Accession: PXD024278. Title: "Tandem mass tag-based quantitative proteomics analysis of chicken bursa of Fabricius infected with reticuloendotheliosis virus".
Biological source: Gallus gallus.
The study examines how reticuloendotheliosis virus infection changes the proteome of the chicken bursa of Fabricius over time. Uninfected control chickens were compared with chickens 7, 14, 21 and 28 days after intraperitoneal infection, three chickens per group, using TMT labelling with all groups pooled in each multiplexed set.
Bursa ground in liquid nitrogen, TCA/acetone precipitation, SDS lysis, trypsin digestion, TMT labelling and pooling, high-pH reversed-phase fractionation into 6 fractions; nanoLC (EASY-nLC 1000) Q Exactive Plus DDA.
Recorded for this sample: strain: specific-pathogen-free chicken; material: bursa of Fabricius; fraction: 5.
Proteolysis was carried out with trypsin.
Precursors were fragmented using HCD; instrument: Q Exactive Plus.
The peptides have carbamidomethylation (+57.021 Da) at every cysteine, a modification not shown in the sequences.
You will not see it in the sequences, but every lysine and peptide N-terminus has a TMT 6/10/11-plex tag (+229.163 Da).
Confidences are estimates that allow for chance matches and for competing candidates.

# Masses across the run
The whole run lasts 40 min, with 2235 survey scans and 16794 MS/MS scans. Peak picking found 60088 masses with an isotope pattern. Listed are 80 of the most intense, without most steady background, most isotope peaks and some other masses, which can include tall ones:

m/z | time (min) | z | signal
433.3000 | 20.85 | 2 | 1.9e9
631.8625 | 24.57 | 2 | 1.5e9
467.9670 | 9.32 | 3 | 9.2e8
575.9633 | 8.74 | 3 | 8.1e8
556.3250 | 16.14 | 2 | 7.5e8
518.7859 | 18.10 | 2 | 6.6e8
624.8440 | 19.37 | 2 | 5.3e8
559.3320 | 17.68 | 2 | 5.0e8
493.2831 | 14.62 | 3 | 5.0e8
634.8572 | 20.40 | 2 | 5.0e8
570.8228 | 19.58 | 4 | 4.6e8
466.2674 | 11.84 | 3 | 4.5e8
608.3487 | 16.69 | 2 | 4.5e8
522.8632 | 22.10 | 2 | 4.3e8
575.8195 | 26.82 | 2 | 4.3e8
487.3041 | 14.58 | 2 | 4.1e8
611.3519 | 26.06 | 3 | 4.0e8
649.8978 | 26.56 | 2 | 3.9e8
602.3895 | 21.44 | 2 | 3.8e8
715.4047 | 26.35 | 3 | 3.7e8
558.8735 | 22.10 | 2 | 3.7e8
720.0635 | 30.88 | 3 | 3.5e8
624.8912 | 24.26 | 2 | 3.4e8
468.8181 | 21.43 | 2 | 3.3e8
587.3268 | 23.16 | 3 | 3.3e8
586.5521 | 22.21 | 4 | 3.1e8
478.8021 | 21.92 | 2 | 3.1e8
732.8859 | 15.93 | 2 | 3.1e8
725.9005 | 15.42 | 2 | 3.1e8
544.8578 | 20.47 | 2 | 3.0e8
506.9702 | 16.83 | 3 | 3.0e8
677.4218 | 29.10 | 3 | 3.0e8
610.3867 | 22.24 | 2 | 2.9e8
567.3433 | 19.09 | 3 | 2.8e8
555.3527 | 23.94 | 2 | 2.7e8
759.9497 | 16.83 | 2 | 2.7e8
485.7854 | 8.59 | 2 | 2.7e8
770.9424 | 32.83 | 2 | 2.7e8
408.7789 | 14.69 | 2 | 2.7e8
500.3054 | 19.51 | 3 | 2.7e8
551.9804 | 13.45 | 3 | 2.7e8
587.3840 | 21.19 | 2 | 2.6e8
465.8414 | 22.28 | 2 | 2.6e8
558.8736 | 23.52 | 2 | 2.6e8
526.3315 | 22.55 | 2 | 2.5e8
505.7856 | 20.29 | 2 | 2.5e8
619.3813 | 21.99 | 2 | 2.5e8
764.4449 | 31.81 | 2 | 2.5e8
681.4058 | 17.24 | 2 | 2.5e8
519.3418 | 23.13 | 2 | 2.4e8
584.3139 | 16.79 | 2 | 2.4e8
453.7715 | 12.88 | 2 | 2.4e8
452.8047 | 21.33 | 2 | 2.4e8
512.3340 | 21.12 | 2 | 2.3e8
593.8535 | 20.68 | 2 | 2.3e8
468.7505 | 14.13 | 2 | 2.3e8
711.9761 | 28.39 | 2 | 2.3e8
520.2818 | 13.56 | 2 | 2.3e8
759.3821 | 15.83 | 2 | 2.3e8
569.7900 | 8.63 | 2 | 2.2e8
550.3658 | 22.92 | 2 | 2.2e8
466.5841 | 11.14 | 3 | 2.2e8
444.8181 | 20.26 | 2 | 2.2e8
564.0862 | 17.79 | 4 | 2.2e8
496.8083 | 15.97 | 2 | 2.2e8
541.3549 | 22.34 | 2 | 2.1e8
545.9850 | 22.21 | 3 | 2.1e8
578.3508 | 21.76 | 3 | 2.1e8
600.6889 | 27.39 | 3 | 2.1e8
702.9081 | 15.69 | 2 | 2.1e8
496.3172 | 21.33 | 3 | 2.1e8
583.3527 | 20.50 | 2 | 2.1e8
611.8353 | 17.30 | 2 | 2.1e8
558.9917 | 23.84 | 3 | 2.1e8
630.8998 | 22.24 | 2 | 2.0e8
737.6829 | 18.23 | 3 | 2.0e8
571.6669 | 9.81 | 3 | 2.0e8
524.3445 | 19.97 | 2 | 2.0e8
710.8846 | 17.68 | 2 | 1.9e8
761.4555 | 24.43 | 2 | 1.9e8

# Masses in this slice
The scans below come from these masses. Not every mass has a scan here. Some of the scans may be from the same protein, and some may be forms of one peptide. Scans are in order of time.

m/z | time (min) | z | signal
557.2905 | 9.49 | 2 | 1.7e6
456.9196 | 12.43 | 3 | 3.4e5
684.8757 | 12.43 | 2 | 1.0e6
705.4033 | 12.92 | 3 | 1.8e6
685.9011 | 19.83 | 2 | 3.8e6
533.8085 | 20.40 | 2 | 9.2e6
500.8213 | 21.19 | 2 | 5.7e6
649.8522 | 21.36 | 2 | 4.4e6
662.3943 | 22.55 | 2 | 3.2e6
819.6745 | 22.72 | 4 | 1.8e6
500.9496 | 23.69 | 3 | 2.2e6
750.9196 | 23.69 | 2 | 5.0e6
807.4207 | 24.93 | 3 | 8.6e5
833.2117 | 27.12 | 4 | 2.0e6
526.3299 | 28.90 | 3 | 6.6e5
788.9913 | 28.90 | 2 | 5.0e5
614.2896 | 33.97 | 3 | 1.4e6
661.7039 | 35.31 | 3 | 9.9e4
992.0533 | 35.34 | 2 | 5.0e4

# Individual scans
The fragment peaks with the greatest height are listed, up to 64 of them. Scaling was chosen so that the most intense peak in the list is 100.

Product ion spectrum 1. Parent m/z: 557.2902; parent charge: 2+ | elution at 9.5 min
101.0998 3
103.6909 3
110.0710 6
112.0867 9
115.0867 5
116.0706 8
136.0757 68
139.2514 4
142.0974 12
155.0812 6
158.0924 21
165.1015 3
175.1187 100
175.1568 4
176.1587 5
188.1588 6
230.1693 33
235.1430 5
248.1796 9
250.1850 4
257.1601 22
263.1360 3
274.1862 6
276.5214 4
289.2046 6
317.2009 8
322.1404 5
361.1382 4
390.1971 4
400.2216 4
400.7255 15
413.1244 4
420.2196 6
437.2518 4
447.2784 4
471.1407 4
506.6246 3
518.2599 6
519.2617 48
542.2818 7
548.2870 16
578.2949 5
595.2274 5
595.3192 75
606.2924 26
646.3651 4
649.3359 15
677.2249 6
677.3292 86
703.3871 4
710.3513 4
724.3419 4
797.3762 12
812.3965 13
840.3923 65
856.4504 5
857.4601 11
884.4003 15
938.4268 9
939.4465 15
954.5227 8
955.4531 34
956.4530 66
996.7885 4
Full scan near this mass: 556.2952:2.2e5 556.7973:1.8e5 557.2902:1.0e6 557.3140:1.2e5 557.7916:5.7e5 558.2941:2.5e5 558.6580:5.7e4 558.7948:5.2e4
Ions assigned: 175.1187 [y1], 677.3292 [b5], 595.3192 [y5], 136.0757 [imm Y], 840.3923 [b6], 519.2617 [b3], 230.1693 [whole tag], 606.2924 [b4], 257.1601 [y2-NH3], 158.0924 [y1-NH3], 548.2870 [parent-H2O++], 649.3359 [a5], 812.3965 [a6], 797.3762 [y7], 112.0867 [imm R-NH3], 317.2009 [b1], 420.2196 [y3-NH3], 274.1862 [y2], 289.2046 [a1], 578.2949 [y5-NH3], 322.1404 [internal SAY], 235.1430 [internal YV-CO], 437.2518 [y3], 710.3513 [y6], 263.1360 [internal YV]
Candidate peptides: {"SSDSAYVR": 0.99}
Source protein: Myosin IXB (MYO9B, A0A8V1AFP8)

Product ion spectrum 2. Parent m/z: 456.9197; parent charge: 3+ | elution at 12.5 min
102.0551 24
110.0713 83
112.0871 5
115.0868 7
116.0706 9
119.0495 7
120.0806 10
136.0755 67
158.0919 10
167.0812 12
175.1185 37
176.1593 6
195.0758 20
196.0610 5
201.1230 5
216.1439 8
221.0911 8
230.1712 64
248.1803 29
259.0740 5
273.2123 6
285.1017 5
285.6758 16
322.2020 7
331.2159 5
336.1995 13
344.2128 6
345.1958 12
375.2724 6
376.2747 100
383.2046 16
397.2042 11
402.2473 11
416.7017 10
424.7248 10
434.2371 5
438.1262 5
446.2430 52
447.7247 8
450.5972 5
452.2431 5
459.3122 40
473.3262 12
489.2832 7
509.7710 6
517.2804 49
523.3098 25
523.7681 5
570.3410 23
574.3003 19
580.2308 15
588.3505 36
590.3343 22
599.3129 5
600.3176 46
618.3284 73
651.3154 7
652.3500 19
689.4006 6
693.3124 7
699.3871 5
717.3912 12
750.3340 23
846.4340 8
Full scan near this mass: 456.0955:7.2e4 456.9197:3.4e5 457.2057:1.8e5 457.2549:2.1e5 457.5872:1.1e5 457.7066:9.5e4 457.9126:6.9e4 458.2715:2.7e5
Ions assigned: 376.2747 [y1], 618.3284 [b4], 230.1712 [whole tag], 446.2430 [b2], 517.2804 [b3], 600.3176 [b4-H2O], 459.3122 [y2-CH4SO], 588.3505 [y3-CH4SO], 523.3098 [y2], 102.0551 [imm E], 590.3343 [a4], 652.3500 [y3], 717.3912 [b5], 846.4340 [b6], 489.2832 [a3], 689.4006 [a5], 699.3871 [b5-H2O], 331.2159 [b1]
Candidate peptides: {"TDATVEM[Oxidation]K": 0.99}
Source protein: Drebrin (DBN1, P18302)

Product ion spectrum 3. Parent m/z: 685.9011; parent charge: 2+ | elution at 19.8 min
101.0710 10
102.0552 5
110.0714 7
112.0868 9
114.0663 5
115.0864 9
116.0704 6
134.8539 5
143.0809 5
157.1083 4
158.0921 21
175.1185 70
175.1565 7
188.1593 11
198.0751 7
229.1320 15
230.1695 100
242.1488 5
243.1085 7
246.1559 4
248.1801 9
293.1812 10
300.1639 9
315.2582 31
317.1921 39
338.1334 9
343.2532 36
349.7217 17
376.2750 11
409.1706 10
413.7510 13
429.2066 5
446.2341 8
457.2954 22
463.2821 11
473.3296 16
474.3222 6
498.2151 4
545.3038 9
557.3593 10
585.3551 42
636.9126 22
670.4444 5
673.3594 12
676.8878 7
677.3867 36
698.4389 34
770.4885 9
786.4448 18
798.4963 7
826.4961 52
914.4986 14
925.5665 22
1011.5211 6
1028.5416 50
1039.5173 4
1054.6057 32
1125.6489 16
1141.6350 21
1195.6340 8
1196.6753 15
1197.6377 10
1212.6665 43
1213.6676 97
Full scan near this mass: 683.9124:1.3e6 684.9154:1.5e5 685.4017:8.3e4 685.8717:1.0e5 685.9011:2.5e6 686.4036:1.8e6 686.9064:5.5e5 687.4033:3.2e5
Ions assigned: 230.1695 [whole tag], 175.1185 [y1], 826.4961 [b5], 1028.5416 [y9], 585.3551 [b3], 317.1921 [y3], 343.2532 [b1], 677.3867 [parent-NH3++], 698.4389 [b4], 1054.6057 [b7], 315.2582 [a1], 925.5665 [b6], 457.2954 [b2], 158.0921 [y1-NH3], 786.4448 [y7], 1125.6489 [b8], 1196.6753 [b9], 229.1320 [y2-NH3], 914.4986 [y8], 673.3594 [y6], 557.3593 [a3], 101.0710 [imm Q], 112.0868 [imm R-NH3], 545.3038 [y5], 115.0864 [internal AA-CO], 300.1639 [y3-NH3], 446.2341 [y4], 676.8878 [parent-H2O++], 243.1085 [internal NQ], 798.4963 [a5], 1011.5211 [y9-NH3], 143.0809 [internal AA], 242.1488 [internal QL], 670.4444 [a4], 102.0552 [imm E], 429.2066 [y4-NH3], 246.1559 [y2], 157.1083 [y1-H2O]
Candidate peptides: {"LNQLQVEAAR": 0.99}
Source protein: RNA binding motif protein 27 (RBM27, F1NM59)

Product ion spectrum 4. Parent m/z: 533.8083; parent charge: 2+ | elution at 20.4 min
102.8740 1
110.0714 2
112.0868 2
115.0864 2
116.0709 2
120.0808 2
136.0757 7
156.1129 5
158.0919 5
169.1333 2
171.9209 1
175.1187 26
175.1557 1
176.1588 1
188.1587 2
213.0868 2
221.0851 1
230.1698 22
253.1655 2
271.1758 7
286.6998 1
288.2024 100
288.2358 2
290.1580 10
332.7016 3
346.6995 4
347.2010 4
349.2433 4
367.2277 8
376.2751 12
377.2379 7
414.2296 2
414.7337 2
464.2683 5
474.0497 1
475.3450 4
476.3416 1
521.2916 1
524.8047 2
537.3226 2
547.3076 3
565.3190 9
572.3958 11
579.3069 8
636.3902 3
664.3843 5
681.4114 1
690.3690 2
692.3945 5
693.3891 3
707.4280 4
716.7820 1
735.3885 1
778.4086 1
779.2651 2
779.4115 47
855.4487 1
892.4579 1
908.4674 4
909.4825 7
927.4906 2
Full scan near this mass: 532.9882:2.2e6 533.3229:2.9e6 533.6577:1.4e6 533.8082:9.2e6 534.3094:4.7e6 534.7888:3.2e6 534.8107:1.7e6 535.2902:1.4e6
Ions assigned: 288.2024 [y2], 779.4115 [b5], 175.1187 [y1], 230.1698 [whole tag], 565.3190 [b3], 377.2379 [b1], 271.1758 [y2-NH3], 464.2683 [b2], 664.3843 [b4], 158.0919 [y1-NH3], 349.2433 [a1], 636.3902 [a4], 547.3076 [b3-H2O], 120.0808 [imm F], 537.3226 [a3], 112.0868 [imm R-NH3], 524.8047 [parent-H2O++]
Candidate peptides: {"FSTVDIR": 0.98}
Source protein: Ribosome quality control complex subunit NEMF (NEMF, A0A8V0Z307)
Probable second peptide in the scan: HPDIYAVPVK [z=3] - 376.2751 [y1], 475.3450 [y2], 572.3958 [y3], 579.3069 [b3], 692.3945 [b4], 855.4487 [b5]

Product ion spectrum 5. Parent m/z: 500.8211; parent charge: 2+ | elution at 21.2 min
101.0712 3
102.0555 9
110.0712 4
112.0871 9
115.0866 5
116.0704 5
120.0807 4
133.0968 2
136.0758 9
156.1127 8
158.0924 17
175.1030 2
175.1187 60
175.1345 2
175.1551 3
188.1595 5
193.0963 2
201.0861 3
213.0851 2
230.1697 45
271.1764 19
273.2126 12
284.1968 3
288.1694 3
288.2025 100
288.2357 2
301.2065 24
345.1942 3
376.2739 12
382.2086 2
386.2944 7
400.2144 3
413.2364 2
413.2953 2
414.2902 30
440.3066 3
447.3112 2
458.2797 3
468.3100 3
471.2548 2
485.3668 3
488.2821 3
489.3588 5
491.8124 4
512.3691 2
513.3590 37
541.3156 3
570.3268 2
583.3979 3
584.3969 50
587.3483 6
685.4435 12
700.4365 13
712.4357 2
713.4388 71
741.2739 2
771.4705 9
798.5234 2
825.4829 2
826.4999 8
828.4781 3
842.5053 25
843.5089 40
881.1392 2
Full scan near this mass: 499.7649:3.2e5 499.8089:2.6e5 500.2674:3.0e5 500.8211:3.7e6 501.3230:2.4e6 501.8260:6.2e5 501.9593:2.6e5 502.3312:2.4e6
Ions assigned: 288.2025 [y2], 713.4388 [b5], 175.1187 [y1], 584.3969 [b4], 230.1697 [whole tag], 513.3590 [b3], 414.2902 [b2], 301.2065 [b1], 271.1764 [y2-NH3], 158.0924 [y1-NH3], 700.4365 [y6], 685.4435 [a5], 273.2126 [a1], 102.0555 [imm E], 112.0871 [imm R-NH3], 386.2944 [a2], 587.3483 [y5], 491.8124 [parent-H2O++], 488.2821 [y4], 485.3668 [a3], 201.0861 [internal AE], 284.1968 [internal LVA], 400.2144 [y3-NH3], 570.3268 [y5-NH3], 471.2548 [y4-NH3], 413.2364 [internal LVAE]
Candidate peptides: {"ALVAELR": 0.80, "anything else": 0.20}
Source protein: Ribosome quality control complex subunit NEMF (NEMF, A0A8V0Z307), if the peptide is right

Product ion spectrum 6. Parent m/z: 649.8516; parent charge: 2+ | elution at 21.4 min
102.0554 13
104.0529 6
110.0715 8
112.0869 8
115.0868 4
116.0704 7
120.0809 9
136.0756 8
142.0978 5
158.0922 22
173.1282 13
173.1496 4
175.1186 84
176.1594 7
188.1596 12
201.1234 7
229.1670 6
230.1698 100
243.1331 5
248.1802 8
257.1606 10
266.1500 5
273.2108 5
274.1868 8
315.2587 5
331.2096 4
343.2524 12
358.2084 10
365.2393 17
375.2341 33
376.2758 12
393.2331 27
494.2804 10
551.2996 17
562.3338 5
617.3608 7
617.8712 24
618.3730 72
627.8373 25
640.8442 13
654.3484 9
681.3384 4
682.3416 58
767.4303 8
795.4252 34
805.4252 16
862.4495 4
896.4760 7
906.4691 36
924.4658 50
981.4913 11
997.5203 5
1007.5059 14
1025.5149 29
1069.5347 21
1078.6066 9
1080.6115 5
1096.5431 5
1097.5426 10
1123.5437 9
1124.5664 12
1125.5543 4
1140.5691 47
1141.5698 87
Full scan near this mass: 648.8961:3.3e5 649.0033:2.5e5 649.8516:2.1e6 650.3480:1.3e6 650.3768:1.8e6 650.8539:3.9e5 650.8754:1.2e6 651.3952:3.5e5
Ions assigned: 230.1698 [whole tag], 175.1186 [y1], 682.3416 [b4], 924.4658 [b6], 906.4691 [y8], 795.4252 [b5], 375.2341 [y3], 1025.5149 [b7], 393.2331 [b1], 158.0922 [y1-NH3], 365.2393 [a1], 551.2996 [b3], 805.4252 [y7], 1007.5059 [b7-H2O], 173.1282 [internal TV-CO], 640.8442 [parent-H2O++], 102.0554 [imm E], 494.2804 [b2], 358.2084 [y3-NH3], 257.1606 [y2-NH3], 654.3484 [a4], 274.1868 [y2], 136.0756 [imm Y], 767.4303 [a5], 112.0869 [imm R-NH3], 896.4760 [a6], 617.3608 [y5], 201.1234 [internal TV], 104.0529 [imm M], 243.1331 [internal LE], 997.5203 [a7]
Candidate peptides: {"YTGMLETVR": 0.99}
Source protein: Myosin IXB (MYO9B, A0A8V1AFP8)

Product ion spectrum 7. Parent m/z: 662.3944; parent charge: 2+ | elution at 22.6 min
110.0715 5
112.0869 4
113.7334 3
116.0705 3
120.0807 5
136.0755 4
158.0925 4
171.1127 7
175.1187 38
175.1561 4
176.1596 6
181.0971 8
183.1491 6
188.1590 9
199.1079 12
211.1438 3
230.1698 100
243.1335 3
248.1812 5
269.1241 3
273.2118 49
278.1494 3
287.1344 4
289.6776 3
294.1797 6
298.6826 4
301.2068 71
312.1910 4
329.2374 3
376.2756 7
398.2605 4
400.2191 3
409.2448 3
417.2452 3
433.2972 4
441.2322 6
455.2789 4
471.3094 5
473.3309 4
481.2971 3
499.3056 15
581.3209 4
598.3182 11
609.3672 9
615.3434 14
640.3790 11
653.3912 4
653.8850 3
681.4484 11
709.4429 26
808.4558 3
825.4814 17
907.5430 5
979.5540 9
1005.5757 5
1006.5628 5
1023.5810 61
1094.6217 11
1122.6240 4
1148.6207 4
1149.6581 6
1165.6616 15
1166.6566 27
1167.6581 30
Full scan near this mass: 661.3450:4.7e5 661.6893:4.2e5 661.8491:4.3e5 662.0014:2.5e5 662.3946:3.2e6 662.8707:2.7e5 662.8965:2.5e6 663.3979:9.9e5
Ions assigned: 230.1698 [whole tag], 301.2068 [b1], 1023.5810 [y9], 273.2118 [a1], 175.1187 [y1], 709.4429 [b5], 825.4814 [y7], 499.3056 [b3], 615.3434 [y5], 199.1079 [internal PT], 681.4484 [a5], 598.3182 [y5-NH3], 181.0971 [internal PT-H2O], 171.1127 [internal PT-CO], 183.1491 [internal PL-CO], 441.2322 [internal PTLE], 294.1797 [internal TPL-H2O], 1005.5757 [y9-H2O], 907.5430 [b7], 1006.5628 [y9-NH3], 471.3094 [a3], 653.3912 [parent-H2O++], 287.1344 [y2-NH3], 112.0869 [imm R-NH3], 158.0925 [y1-NH3], 398.2605 [b2], 312.1910 [internal TPL], 400.2191 [y3-NH3], 211.1438 [internal PL], 808.4558 [y7-NH3], 409.2448 [internal PTPL], 417.2452 [y3], 243.1335 [internal LE], 653.8850 [parent-NH3++], 481.2971 [b3-H2O]
Candidate peptides: {"APTPLPTLER": 0.99}
Source protein: Ribosome quality control complex subunit NEMF (NEMF, A0A8V0Z307)

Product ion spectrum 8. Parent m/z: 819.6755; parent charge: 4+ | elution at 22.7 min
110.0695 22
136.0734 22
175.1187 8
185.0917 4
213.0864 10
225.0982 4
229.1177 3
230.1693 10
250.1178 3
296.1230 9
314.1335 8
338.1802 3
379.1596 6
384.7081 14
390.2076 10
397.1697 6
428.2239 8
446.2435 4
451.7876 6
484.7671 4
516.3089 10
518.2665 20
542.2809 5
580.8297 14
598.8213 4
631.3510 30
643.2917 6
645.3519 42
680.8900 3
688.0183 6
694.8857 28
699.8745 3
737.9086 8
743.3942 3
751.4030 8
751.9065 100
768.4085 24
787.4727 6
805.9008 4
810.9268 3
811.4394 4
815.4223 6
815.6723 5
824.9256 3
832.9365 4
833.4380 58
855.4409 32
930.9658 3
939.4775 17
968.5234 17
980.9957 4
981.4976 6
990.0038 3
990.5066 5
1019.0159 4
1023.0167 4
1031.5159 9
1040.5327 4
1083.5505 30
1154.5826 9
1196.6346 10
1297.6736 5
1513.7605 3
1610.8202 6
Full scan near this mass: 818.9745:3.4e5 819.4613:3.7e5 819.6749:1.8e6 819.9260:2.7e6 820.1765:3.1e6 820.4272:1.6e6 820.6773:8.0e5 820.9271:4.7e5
Ions assigned: 751.9065 [b9++], 833.4380 [b10++], 645.3519 [b7++], 855.4409 [y7], 631.3510 [y5], 1083.5505 [y9], 694.8857 [b8++], 768.4085 [y6], 110.0695 [imm H], 136.0734 [imm Y], 518.2665 [y4], 968.5234 [y8], 939.4775 [b12++], 384.7081 [y6++], 580.8297 [b6++], 230.1693 [whole tag], 213.0864 [internal PD], 516.3089 [b5++], 390.2076 [y3], 1196.6346 [y10], 1031.5159 [b14-H2O++], 1154.5826 [b16++], 296.1230 [internal PDT-H2O], 175.1187 [y1], 428.2239 [y7++], 314.1335 [internal PDT], 1610.8202 [y14], 451.7876 [b4++], 643.2917 [internal PDTTID], 815.4223 [parent-NH3++++], 981.4976 [b13-H2O++ 13C], 990.5066 [b13++ 13C], 542.2809 [y9++], 1297.6736 [y11], 815.6723 [parent-NH3++++ 13C], 805.9008 [y14++], 484.7671 [y8++], 1040.5327 [b14++], 225.0982 [internal SH], 446.2435 [b2], 980.9957 [b13-H2O++], 598.8213 [y10++], 185.0917 [internal PD-CO], 990.0038 [b13++], 824.9256 [b10-NH3++], 699.8745 [y12++], 930.9658 [b12-NH3++], 338.1802 [internal LSH], 229.1177 [internal EV], 1513.7605 [y13], 743.3942 [b9-NH3++]
Candidate peptides: {"SEVKEEEVNYPDTTIDLSHLQSQR": 0.99}
Source protein: Ribosome quality control complex subunit NEMF (NEMF, A0A8V0Z307)

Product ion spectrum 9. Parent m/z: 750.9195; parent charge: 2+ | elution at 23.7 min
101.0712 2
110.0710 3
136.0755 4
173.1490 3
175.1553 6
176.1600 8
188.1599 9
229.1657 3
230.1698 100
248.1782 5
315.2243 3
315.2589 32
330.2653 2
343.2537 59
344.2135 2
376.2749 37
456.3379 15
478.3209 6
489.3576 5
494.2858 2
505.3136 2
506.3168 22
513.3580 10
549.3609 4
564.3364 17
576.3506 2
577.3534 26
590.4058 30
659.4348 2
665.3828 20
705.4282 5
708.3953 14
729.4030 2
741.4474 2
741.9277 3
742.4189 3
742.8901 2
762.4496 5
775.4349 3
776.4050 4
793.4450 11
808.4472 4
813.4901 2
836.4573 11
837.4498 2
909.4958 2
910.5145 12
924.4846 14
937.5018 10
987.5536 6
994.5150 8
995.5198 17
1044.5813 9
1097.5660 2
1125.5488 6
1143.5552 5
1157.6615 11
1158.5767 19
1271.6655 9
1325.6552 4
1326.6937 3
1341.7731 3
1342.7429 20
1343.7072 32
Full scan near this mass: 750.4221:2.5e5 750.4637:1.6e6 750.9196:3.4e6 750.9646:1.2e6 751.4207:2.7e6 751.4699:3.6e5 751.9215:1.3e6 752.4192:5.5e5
Ions assigned: 230.1698 [whole tag], 343.2537 [b1], 376.2749 [y1], 315.2589 [a1], 577.3534 [b3], 506.3168 [b2], 665.3828 [y4], 1158.5767 [y8], 564.3364 [y3], 995.5198 [y7], 924.4846 [y6], 708.3953 [b4], 836.4573 [b5], 793.4450 [y5], 937.5018 [b6], 994.5150 [b7], 478.3209 [a2], 1125.5488 [b8], 136.0755 [imm Y], 549.3609 [a3], 775.4349 [y5-H2O], 1097.5660 [a8], 101.0712 [imm Q]
Candidate peptides: {"LYAMQTGMK": 0.99}
Source protein: Vacuolar protein sorting-associated protein VTA1 homolog (VTA1, A0A1L1RRM0)

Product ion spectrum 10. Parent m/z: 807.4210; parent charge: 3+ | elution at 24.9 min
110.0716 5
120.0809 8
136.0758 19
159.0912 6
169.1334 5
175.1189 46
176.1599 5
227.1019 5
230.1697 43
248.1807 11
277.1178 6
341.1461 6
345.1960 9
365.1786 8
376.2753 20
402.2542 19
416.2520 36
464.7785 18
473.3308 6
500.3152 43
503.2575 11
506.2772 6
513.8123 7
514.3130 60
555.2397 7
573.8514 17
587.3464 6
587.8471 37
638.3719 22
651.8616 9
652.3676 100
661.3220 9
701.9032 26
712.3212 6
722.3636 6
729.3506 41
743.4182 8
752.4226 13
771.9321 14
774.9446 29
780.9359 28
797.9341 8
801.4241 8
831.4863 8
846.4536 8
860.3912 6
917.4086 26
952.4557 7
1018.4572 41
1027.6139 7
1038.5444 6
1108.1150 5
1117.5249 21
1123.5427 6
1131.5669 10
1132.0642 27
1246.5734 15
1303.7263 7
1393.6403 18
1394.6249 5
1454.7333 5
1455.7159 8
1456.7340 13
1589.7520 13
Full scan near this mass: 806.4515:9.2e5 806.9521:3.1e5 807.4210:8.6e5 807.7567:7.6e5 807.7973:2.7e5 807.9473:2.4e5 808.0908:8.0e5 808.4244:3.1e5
Ions assigned: 652.3676 [b7++], 514.3130 [b5++], 175.1189 [y1], 230.1697 [whole tag], 1018.4572 [y9], 729.3506 [y6], 587.8471 [b6++], 416.2520 [b3++], 780.9359 [b10++], 701.9032 [b8++], 917.4086 [y8], 1117.5249 [y10], 1393.6403 [y12], 464.7785 [b4++], 1246.5734 [y11], 771.9321 [b10-H2O++], 1589.7520 [y14], 752.4226 [b9++], 503.2575 [y4], 345.1960 [b1], 120.0809 [imm F], 801.4241 [parent-H2O+++], 831.4863 [b3], 846.4536 [b11++], 743.4182 [b9-H2O++], 365.1786 [y6++], 1027.6139 [b5], 1303.7263 [b7], 555.2397 [internal PENVD], 860.3912 [y7], 277.1178 [internal FE], 341.1461 [internal PEN], 712.3212 [y6-NH3], 1038.5444 [y16++], 227.1019 [internal EP]
Candidate peptides: {"DKEPVFEVTGMPENVDR": 0.99}
Source protein: Mex-3 RNA binding family member D (MEX3D, A0A8V1A5N7)

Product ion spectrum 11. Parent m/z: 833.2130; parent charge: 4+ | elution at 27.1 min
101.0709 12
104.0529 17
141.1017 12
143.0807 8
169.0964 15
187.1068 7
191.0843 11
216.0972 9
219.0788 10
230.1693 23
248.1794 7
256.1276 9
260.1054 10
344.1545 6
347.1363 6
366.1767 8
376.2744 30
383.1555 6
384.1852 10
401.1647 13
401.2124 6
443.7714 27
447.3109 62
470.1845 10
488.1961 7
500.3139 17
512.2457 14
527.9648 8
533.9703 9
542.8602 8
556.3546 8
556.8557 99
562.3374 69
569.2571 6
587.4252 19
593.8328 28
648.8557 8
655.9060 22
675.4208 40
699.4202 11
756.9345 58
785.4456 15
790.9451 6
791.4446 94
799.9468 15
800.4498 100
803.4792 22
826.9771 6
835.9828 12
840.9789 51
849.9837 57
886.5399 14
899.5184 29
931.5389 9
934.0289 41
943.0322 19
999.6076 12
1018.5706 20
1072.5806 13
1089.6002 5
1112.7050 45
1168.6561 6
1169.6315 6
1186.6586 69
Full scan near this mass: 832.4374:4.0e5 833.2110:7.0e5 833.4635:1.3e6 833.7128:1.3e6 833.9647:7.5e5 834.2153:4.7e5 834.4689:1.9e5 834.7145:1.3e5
Ions assigned: 800.4498 [b11++], 556.8557 [b6++], 791.4446 [b11-H2O++], 562.3374 [y3], 1186.6586 [y9], 447.3109 [y2], 756.9345 [b10++], 849.9837 [b12++], 840.9789 [b12-H2O++], 1112.7050 [b6], 934.0289 [b14-H2O++], 675.4208 [y4], 376.2744 [y1], 899.5184 [b13++], 593.8328 [y9++], 443.7714 [b4++], 230.1693 [whole tag], 803.4792 [y5], 655.9060 [b8++], 1018.5706 [y7], 943.0322 [b14++], 587.4252 [b1], 500.3139 [b5++], 104.0529 [imm M], 169.0964 [internal PA], 512.2457 [internal PASQQ], 886.5399 [b4], 401.1647 [internal PTSD], 1072.5806 [b16++], 101.0709 [imm Q], 141.1017 [internal PA-CO], 191.0843 [internal SM-CO], 699.4202 [b9++], 219.0788 [internal SM], 384.1852 [internal QPAS], 260.1054 [internal MQ], 931.5389 [y6], 256.1276 [internal PAS], 216.0972 [internal SQ], 648.8557 [y10-H2O++], 488.1961 [internal PTSDS], 187.1068 [internal SV], 1169.6315 [y9-NH3], 1168.6561 [y9-H2O], 344.1545 [internal SQQ], 347.1363 [internal SMQ], 1089.6002 [y8]
Candidate peptides: {"KPSDLLPTSDSVVSMQPASQQIDAK": 0.99}
Source protein: Myosin IXB (MYO9B, A0A8V1AFP8)

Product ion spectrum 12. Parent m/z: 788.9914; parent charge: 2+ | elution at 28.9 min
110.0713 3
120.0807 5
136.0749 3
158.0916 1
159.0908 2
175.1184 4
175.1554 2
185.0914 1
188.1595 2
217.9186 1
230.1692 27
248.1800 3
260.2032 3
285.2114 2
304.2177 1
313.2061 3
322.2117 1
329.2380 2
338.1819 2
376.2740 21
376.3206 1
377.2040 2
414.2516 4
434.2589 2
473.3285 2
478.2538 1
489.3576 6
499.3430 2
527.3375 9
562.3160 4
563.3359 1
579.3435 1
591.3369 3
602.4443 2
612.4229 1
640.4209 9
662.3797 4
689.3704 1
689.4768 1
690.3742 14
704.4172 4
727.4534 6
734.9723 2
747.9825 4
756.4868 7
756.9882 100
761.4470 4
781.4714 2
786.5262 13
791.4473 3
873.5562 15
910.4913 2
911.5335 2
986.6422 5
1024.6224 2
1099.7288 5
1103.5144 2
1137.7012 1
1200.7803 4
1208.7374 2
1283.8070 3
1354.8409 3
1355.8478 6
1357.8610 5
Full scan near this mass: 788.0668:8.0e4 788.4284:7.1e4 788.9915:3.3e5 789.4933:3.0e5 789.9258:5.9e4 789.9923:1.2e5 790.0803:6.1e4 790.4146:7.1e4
Ions assigned: 756.9882 [parent-CH4SO++], 230.1692 [whole tag], 376.2740 [y1], 873.5562 [y6], 786.5262 [y5], 640.4209 [b4-CH4SO], 527.3375 [b3-CH4SO], 727.4534 [b5-CH4SO], 489.3576 [y2], 1099.7288 [y8], 986.6422 [y7], 704.4172 [b4], 414.2516 [b2-CH4SO], 1200.7803 [y9], 591.3369 [b3], 791.4473 [b5], 377.2040 [b1], 1024.6224 [b8-CH4SO], 602.4443 [y3], 911.5335 [b7-CH4SO], 478.2538 [b2], 1137.7012 [b9-CH4SO], 689.4768 [y4], 563.3359 [a3]
Candidate peptides: {"M[Oxidation]TLISPSILK": 0.99}
Source protein: Lysine-specific demethylase 4A (KDM4A, E1C6D5)

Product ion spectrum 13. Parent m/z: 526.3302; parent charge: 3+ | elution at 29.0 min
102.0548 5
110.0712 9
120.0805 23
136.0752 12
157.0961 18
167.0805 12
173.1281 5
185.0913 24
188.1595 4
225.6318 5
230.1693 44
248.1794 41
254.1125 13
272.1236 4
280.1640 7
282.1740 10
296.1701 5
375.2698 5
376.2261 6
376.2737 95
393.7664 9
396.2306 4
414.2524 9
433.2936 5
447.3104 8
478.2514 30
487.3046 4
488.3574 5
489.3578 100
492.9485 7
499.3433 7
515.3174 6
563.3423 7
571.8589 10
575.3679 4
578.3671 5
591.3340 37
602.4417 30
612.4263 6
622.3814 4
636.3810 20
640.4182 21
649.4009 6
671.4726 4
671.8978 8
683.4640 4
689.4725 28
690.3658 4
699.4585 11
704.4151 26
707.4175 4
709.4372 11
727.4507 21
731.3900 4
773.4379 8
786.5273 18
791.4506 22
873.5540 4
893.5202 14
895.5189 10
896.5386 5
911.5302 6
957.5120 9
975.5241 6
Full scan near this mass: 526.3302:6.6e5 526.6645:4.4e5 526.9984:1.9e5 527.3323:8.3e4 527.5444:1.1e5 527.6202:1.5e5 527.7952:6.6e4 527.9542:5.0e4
Same neutral mass as scan 12, at another charge and at about the same time. The peaks in common include that scan's b4, b5, y1, y2, y3, y4, y5 and y6.
Ions assigned: 489.3578 [y2], 376.2737 [y1], 230.1693 [whole tag], 591.3340 [b3], 602.4417 [y3], 478.2514 [b2], 689.4725 [y4], 704.4151 [b4], 185.0913 [internal SP], 791.4506 [b5], 640.4182 [b4-CH4SO], 727.4507 [b5-CH4SO], 157.0961 [internal SP-CO], 786.5273 [y5], 254.1125 [internal SPS-H2O], 167.0805 [internal SP-H2O], 414.2524 [b2-CH4SO], 393.7664 [y5++], 773.4379 [b5-H2O], 563.3423 [a3], 911.5302 [b7-CH4SO], 873.5540 [y6], 272.1236 [internal SPS]
Candidate peptides: {"M[Oxidation]TLISPSILK": 0.99}
Source protein: Lysine-specific demethylase 4A (KDM4A, E1C6D5)

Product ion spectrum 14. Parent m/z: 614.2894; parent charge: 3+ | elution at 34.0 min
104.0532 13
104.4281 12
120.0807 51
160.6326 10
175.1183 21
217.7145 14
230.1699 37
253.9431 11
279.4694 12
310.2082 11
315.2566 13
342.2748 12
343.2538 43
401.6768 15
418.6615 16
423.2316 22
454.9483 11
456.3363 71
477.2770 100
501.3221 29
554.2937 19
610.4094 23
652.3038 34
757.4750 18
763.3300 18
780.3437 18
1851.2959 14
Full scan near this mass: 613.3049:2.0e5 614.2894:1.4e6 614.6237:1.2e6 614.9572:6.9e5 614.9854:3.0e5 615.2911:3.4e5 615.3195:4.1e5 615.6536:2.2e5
Ions assigned: no assignments
Candidate peptides: unknown

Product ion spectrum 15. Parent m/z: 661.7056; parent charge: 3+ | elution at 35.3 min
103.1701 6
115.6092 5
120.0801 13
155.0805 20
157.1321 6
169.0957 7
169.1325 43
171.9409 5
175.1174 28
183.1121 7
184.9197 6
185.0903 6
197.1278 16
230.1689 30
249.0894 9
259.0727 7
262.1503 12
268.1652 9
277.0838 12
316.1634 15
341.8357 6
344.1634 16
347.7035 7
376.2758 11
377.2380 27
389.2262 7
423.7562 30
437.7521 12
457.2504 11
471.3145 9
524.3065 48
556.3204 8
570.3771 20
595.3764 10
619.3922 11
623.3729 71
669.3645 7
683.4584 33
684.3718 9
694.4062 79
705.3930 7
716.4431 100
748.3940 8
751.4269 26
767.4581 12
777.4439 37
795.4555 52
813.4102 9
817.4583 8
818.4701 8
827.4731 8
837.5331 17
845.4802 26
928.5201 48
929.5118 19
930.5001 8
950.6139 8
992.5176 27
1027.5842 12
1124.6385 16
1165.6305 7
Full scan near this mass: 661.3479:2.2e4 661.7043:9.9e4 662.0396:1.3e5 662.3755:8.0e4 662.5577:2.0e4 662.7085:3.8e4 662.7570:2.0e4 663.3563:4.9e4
Ions assigned: 716.4431 [y6], 694.4062 [b4], 623.3729 [b3], 795.4555 [b5], 524.3065 [b2], 928.5201 [y8-CH4SO], 169.1325 [internal PV-CO], 777.4439 [b5-H2O], 230.1689 [whole tag], 175.1174 [y1], 377.2380 [b1], 992.5176 [y8], 845.4802 [y7], 197.1278 [internal PV], 344.1634 [internal PVM[Oxidation]], 1124.6385 [y10-CH4SO], 316.1634 [internal PAF], 120.0801 [imm F], 277.0838 [internal M[Oxidation]E], 1027.5842 [y9-CH4SO], 767.4581 [a5], 619.3922 [y5], 595.3764 [a3], 249.0894 [internal M[Oxidation]E-CO], 827.4731 [y7-H2O], 259.0727 [internal M[Oxidation]E-H2O], 169.0957 [internal PA]
Candidate peptides: {"FFVATPVM[Oxidation]EPAFIIR": 0.99}
Source protein: Myosin IXB (MYO9B, A0A8V1AFP8)

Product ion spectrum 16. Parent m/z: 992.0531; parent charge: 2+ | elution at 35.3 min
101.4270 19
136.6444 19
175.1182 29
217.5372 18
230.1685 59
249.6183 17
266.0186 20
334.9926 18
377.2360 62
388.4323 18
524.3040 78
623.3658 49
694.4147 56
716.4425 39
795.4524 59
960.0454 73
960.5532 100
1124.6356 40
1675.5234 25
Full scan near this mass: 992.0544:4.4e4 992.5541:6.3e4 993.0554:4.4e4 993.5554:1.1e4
The same neutral mass as scan 15, at another charge and at about the same time. Recurring here: that scan's b1, b2, b3, b4, b5, y1 and y6.
Ions assigned: 960.5532 [parent-CH4SO++ 13C], 524.3040 [b2], 960.0454 [parent-CH4SO++], 377.2360 [b1], 230.1685 [whole tag], 795.4524 [b5], 694.4147 [b4], 623.3658 [b3], 1124.6356 [y10-CH4SO], 716.4425 [y6], 175.1182 [y1]
Candidate peptides: {"FFVATPVM[Oxidation]EPAFIIR": 0.99}
Source protein: Myosin IXB (MYO9B, A0A8V1AFP8)

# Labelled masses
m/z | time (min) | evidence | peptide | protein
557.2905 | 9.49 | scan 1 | SSDSAYVR | MYO9B
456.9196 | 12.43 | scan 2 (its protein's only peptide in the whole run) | TDATVEM[Oxidation]K | DBN1 (rests on one peptide)
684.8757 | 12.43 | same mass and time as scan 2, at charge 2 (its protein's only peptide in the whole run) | TDATVEM[Oxidation]K | DBN1 (rests on one peptide)
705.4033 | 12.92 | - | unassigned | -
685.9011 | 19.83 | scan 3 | LNQLQVEAAR | RBM27
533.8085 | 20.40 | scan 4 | FSTVDIR | NEMF
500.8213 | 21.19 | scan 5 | ALVAELR (uncertain) | NEMF, if the peptide is right
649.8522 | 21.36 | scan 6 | YTGMLETVR | MYO9B
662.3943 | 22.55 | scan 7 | APTPLPTLER | NEMF
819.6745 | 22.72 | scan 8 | SEVKEEEVNYPDTTIDLSHLQSQR | NEMF
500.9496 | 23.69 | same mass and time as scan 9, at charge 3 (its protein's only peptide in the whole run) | LYAMQTGMK | VTA1 (rests on one peptide)
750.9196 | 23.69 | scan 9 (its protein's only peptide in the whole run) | LYAMQTGMK | VTA1 (rests on one peptide)
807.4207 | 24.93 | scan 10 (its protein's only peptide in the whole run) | DKEPVFEVTGMPENVDR | MEX3D (rests on one peptide)
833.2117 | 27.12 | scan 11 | KPSDLLPTSDSVVSMQPASQQIDAK | MYO9B
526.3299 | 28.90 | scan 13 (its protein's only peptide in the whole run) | M[Oxidation]TLISPSILK | KDM4A (rests on one peptide)
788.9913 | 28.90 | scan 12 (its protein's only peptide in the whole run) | M[Oxidation]TLISPSILK | KDM4A (rests on one peptide)
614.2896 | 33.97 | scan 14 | unassigned | -
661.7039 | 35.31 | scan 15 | FFVATPVM[Oxidation]EPAFIIR | MYO9B
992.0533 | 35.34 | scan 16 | FFVATPVM[Oxidation]EPAFIIR | MYO9B

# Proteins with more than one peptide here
- Scans 1, 6, 11, 15 and 16: 4 peptides of Myosin IXB (MYO9B, A0A8V1AFP8). These scans cover residues 619-633, 664-671, 899-907 and 1426-1450 of its 2069 residues.
- Scans 4, 7 and 8: 3 peptides of Ribosome quality control complex subunit NEMF (NEMF, A0A8V0Z307). These scans cover residues 5-11, 160-169 and 764-787 of its 1071 residues. Scan 5 may belong here too.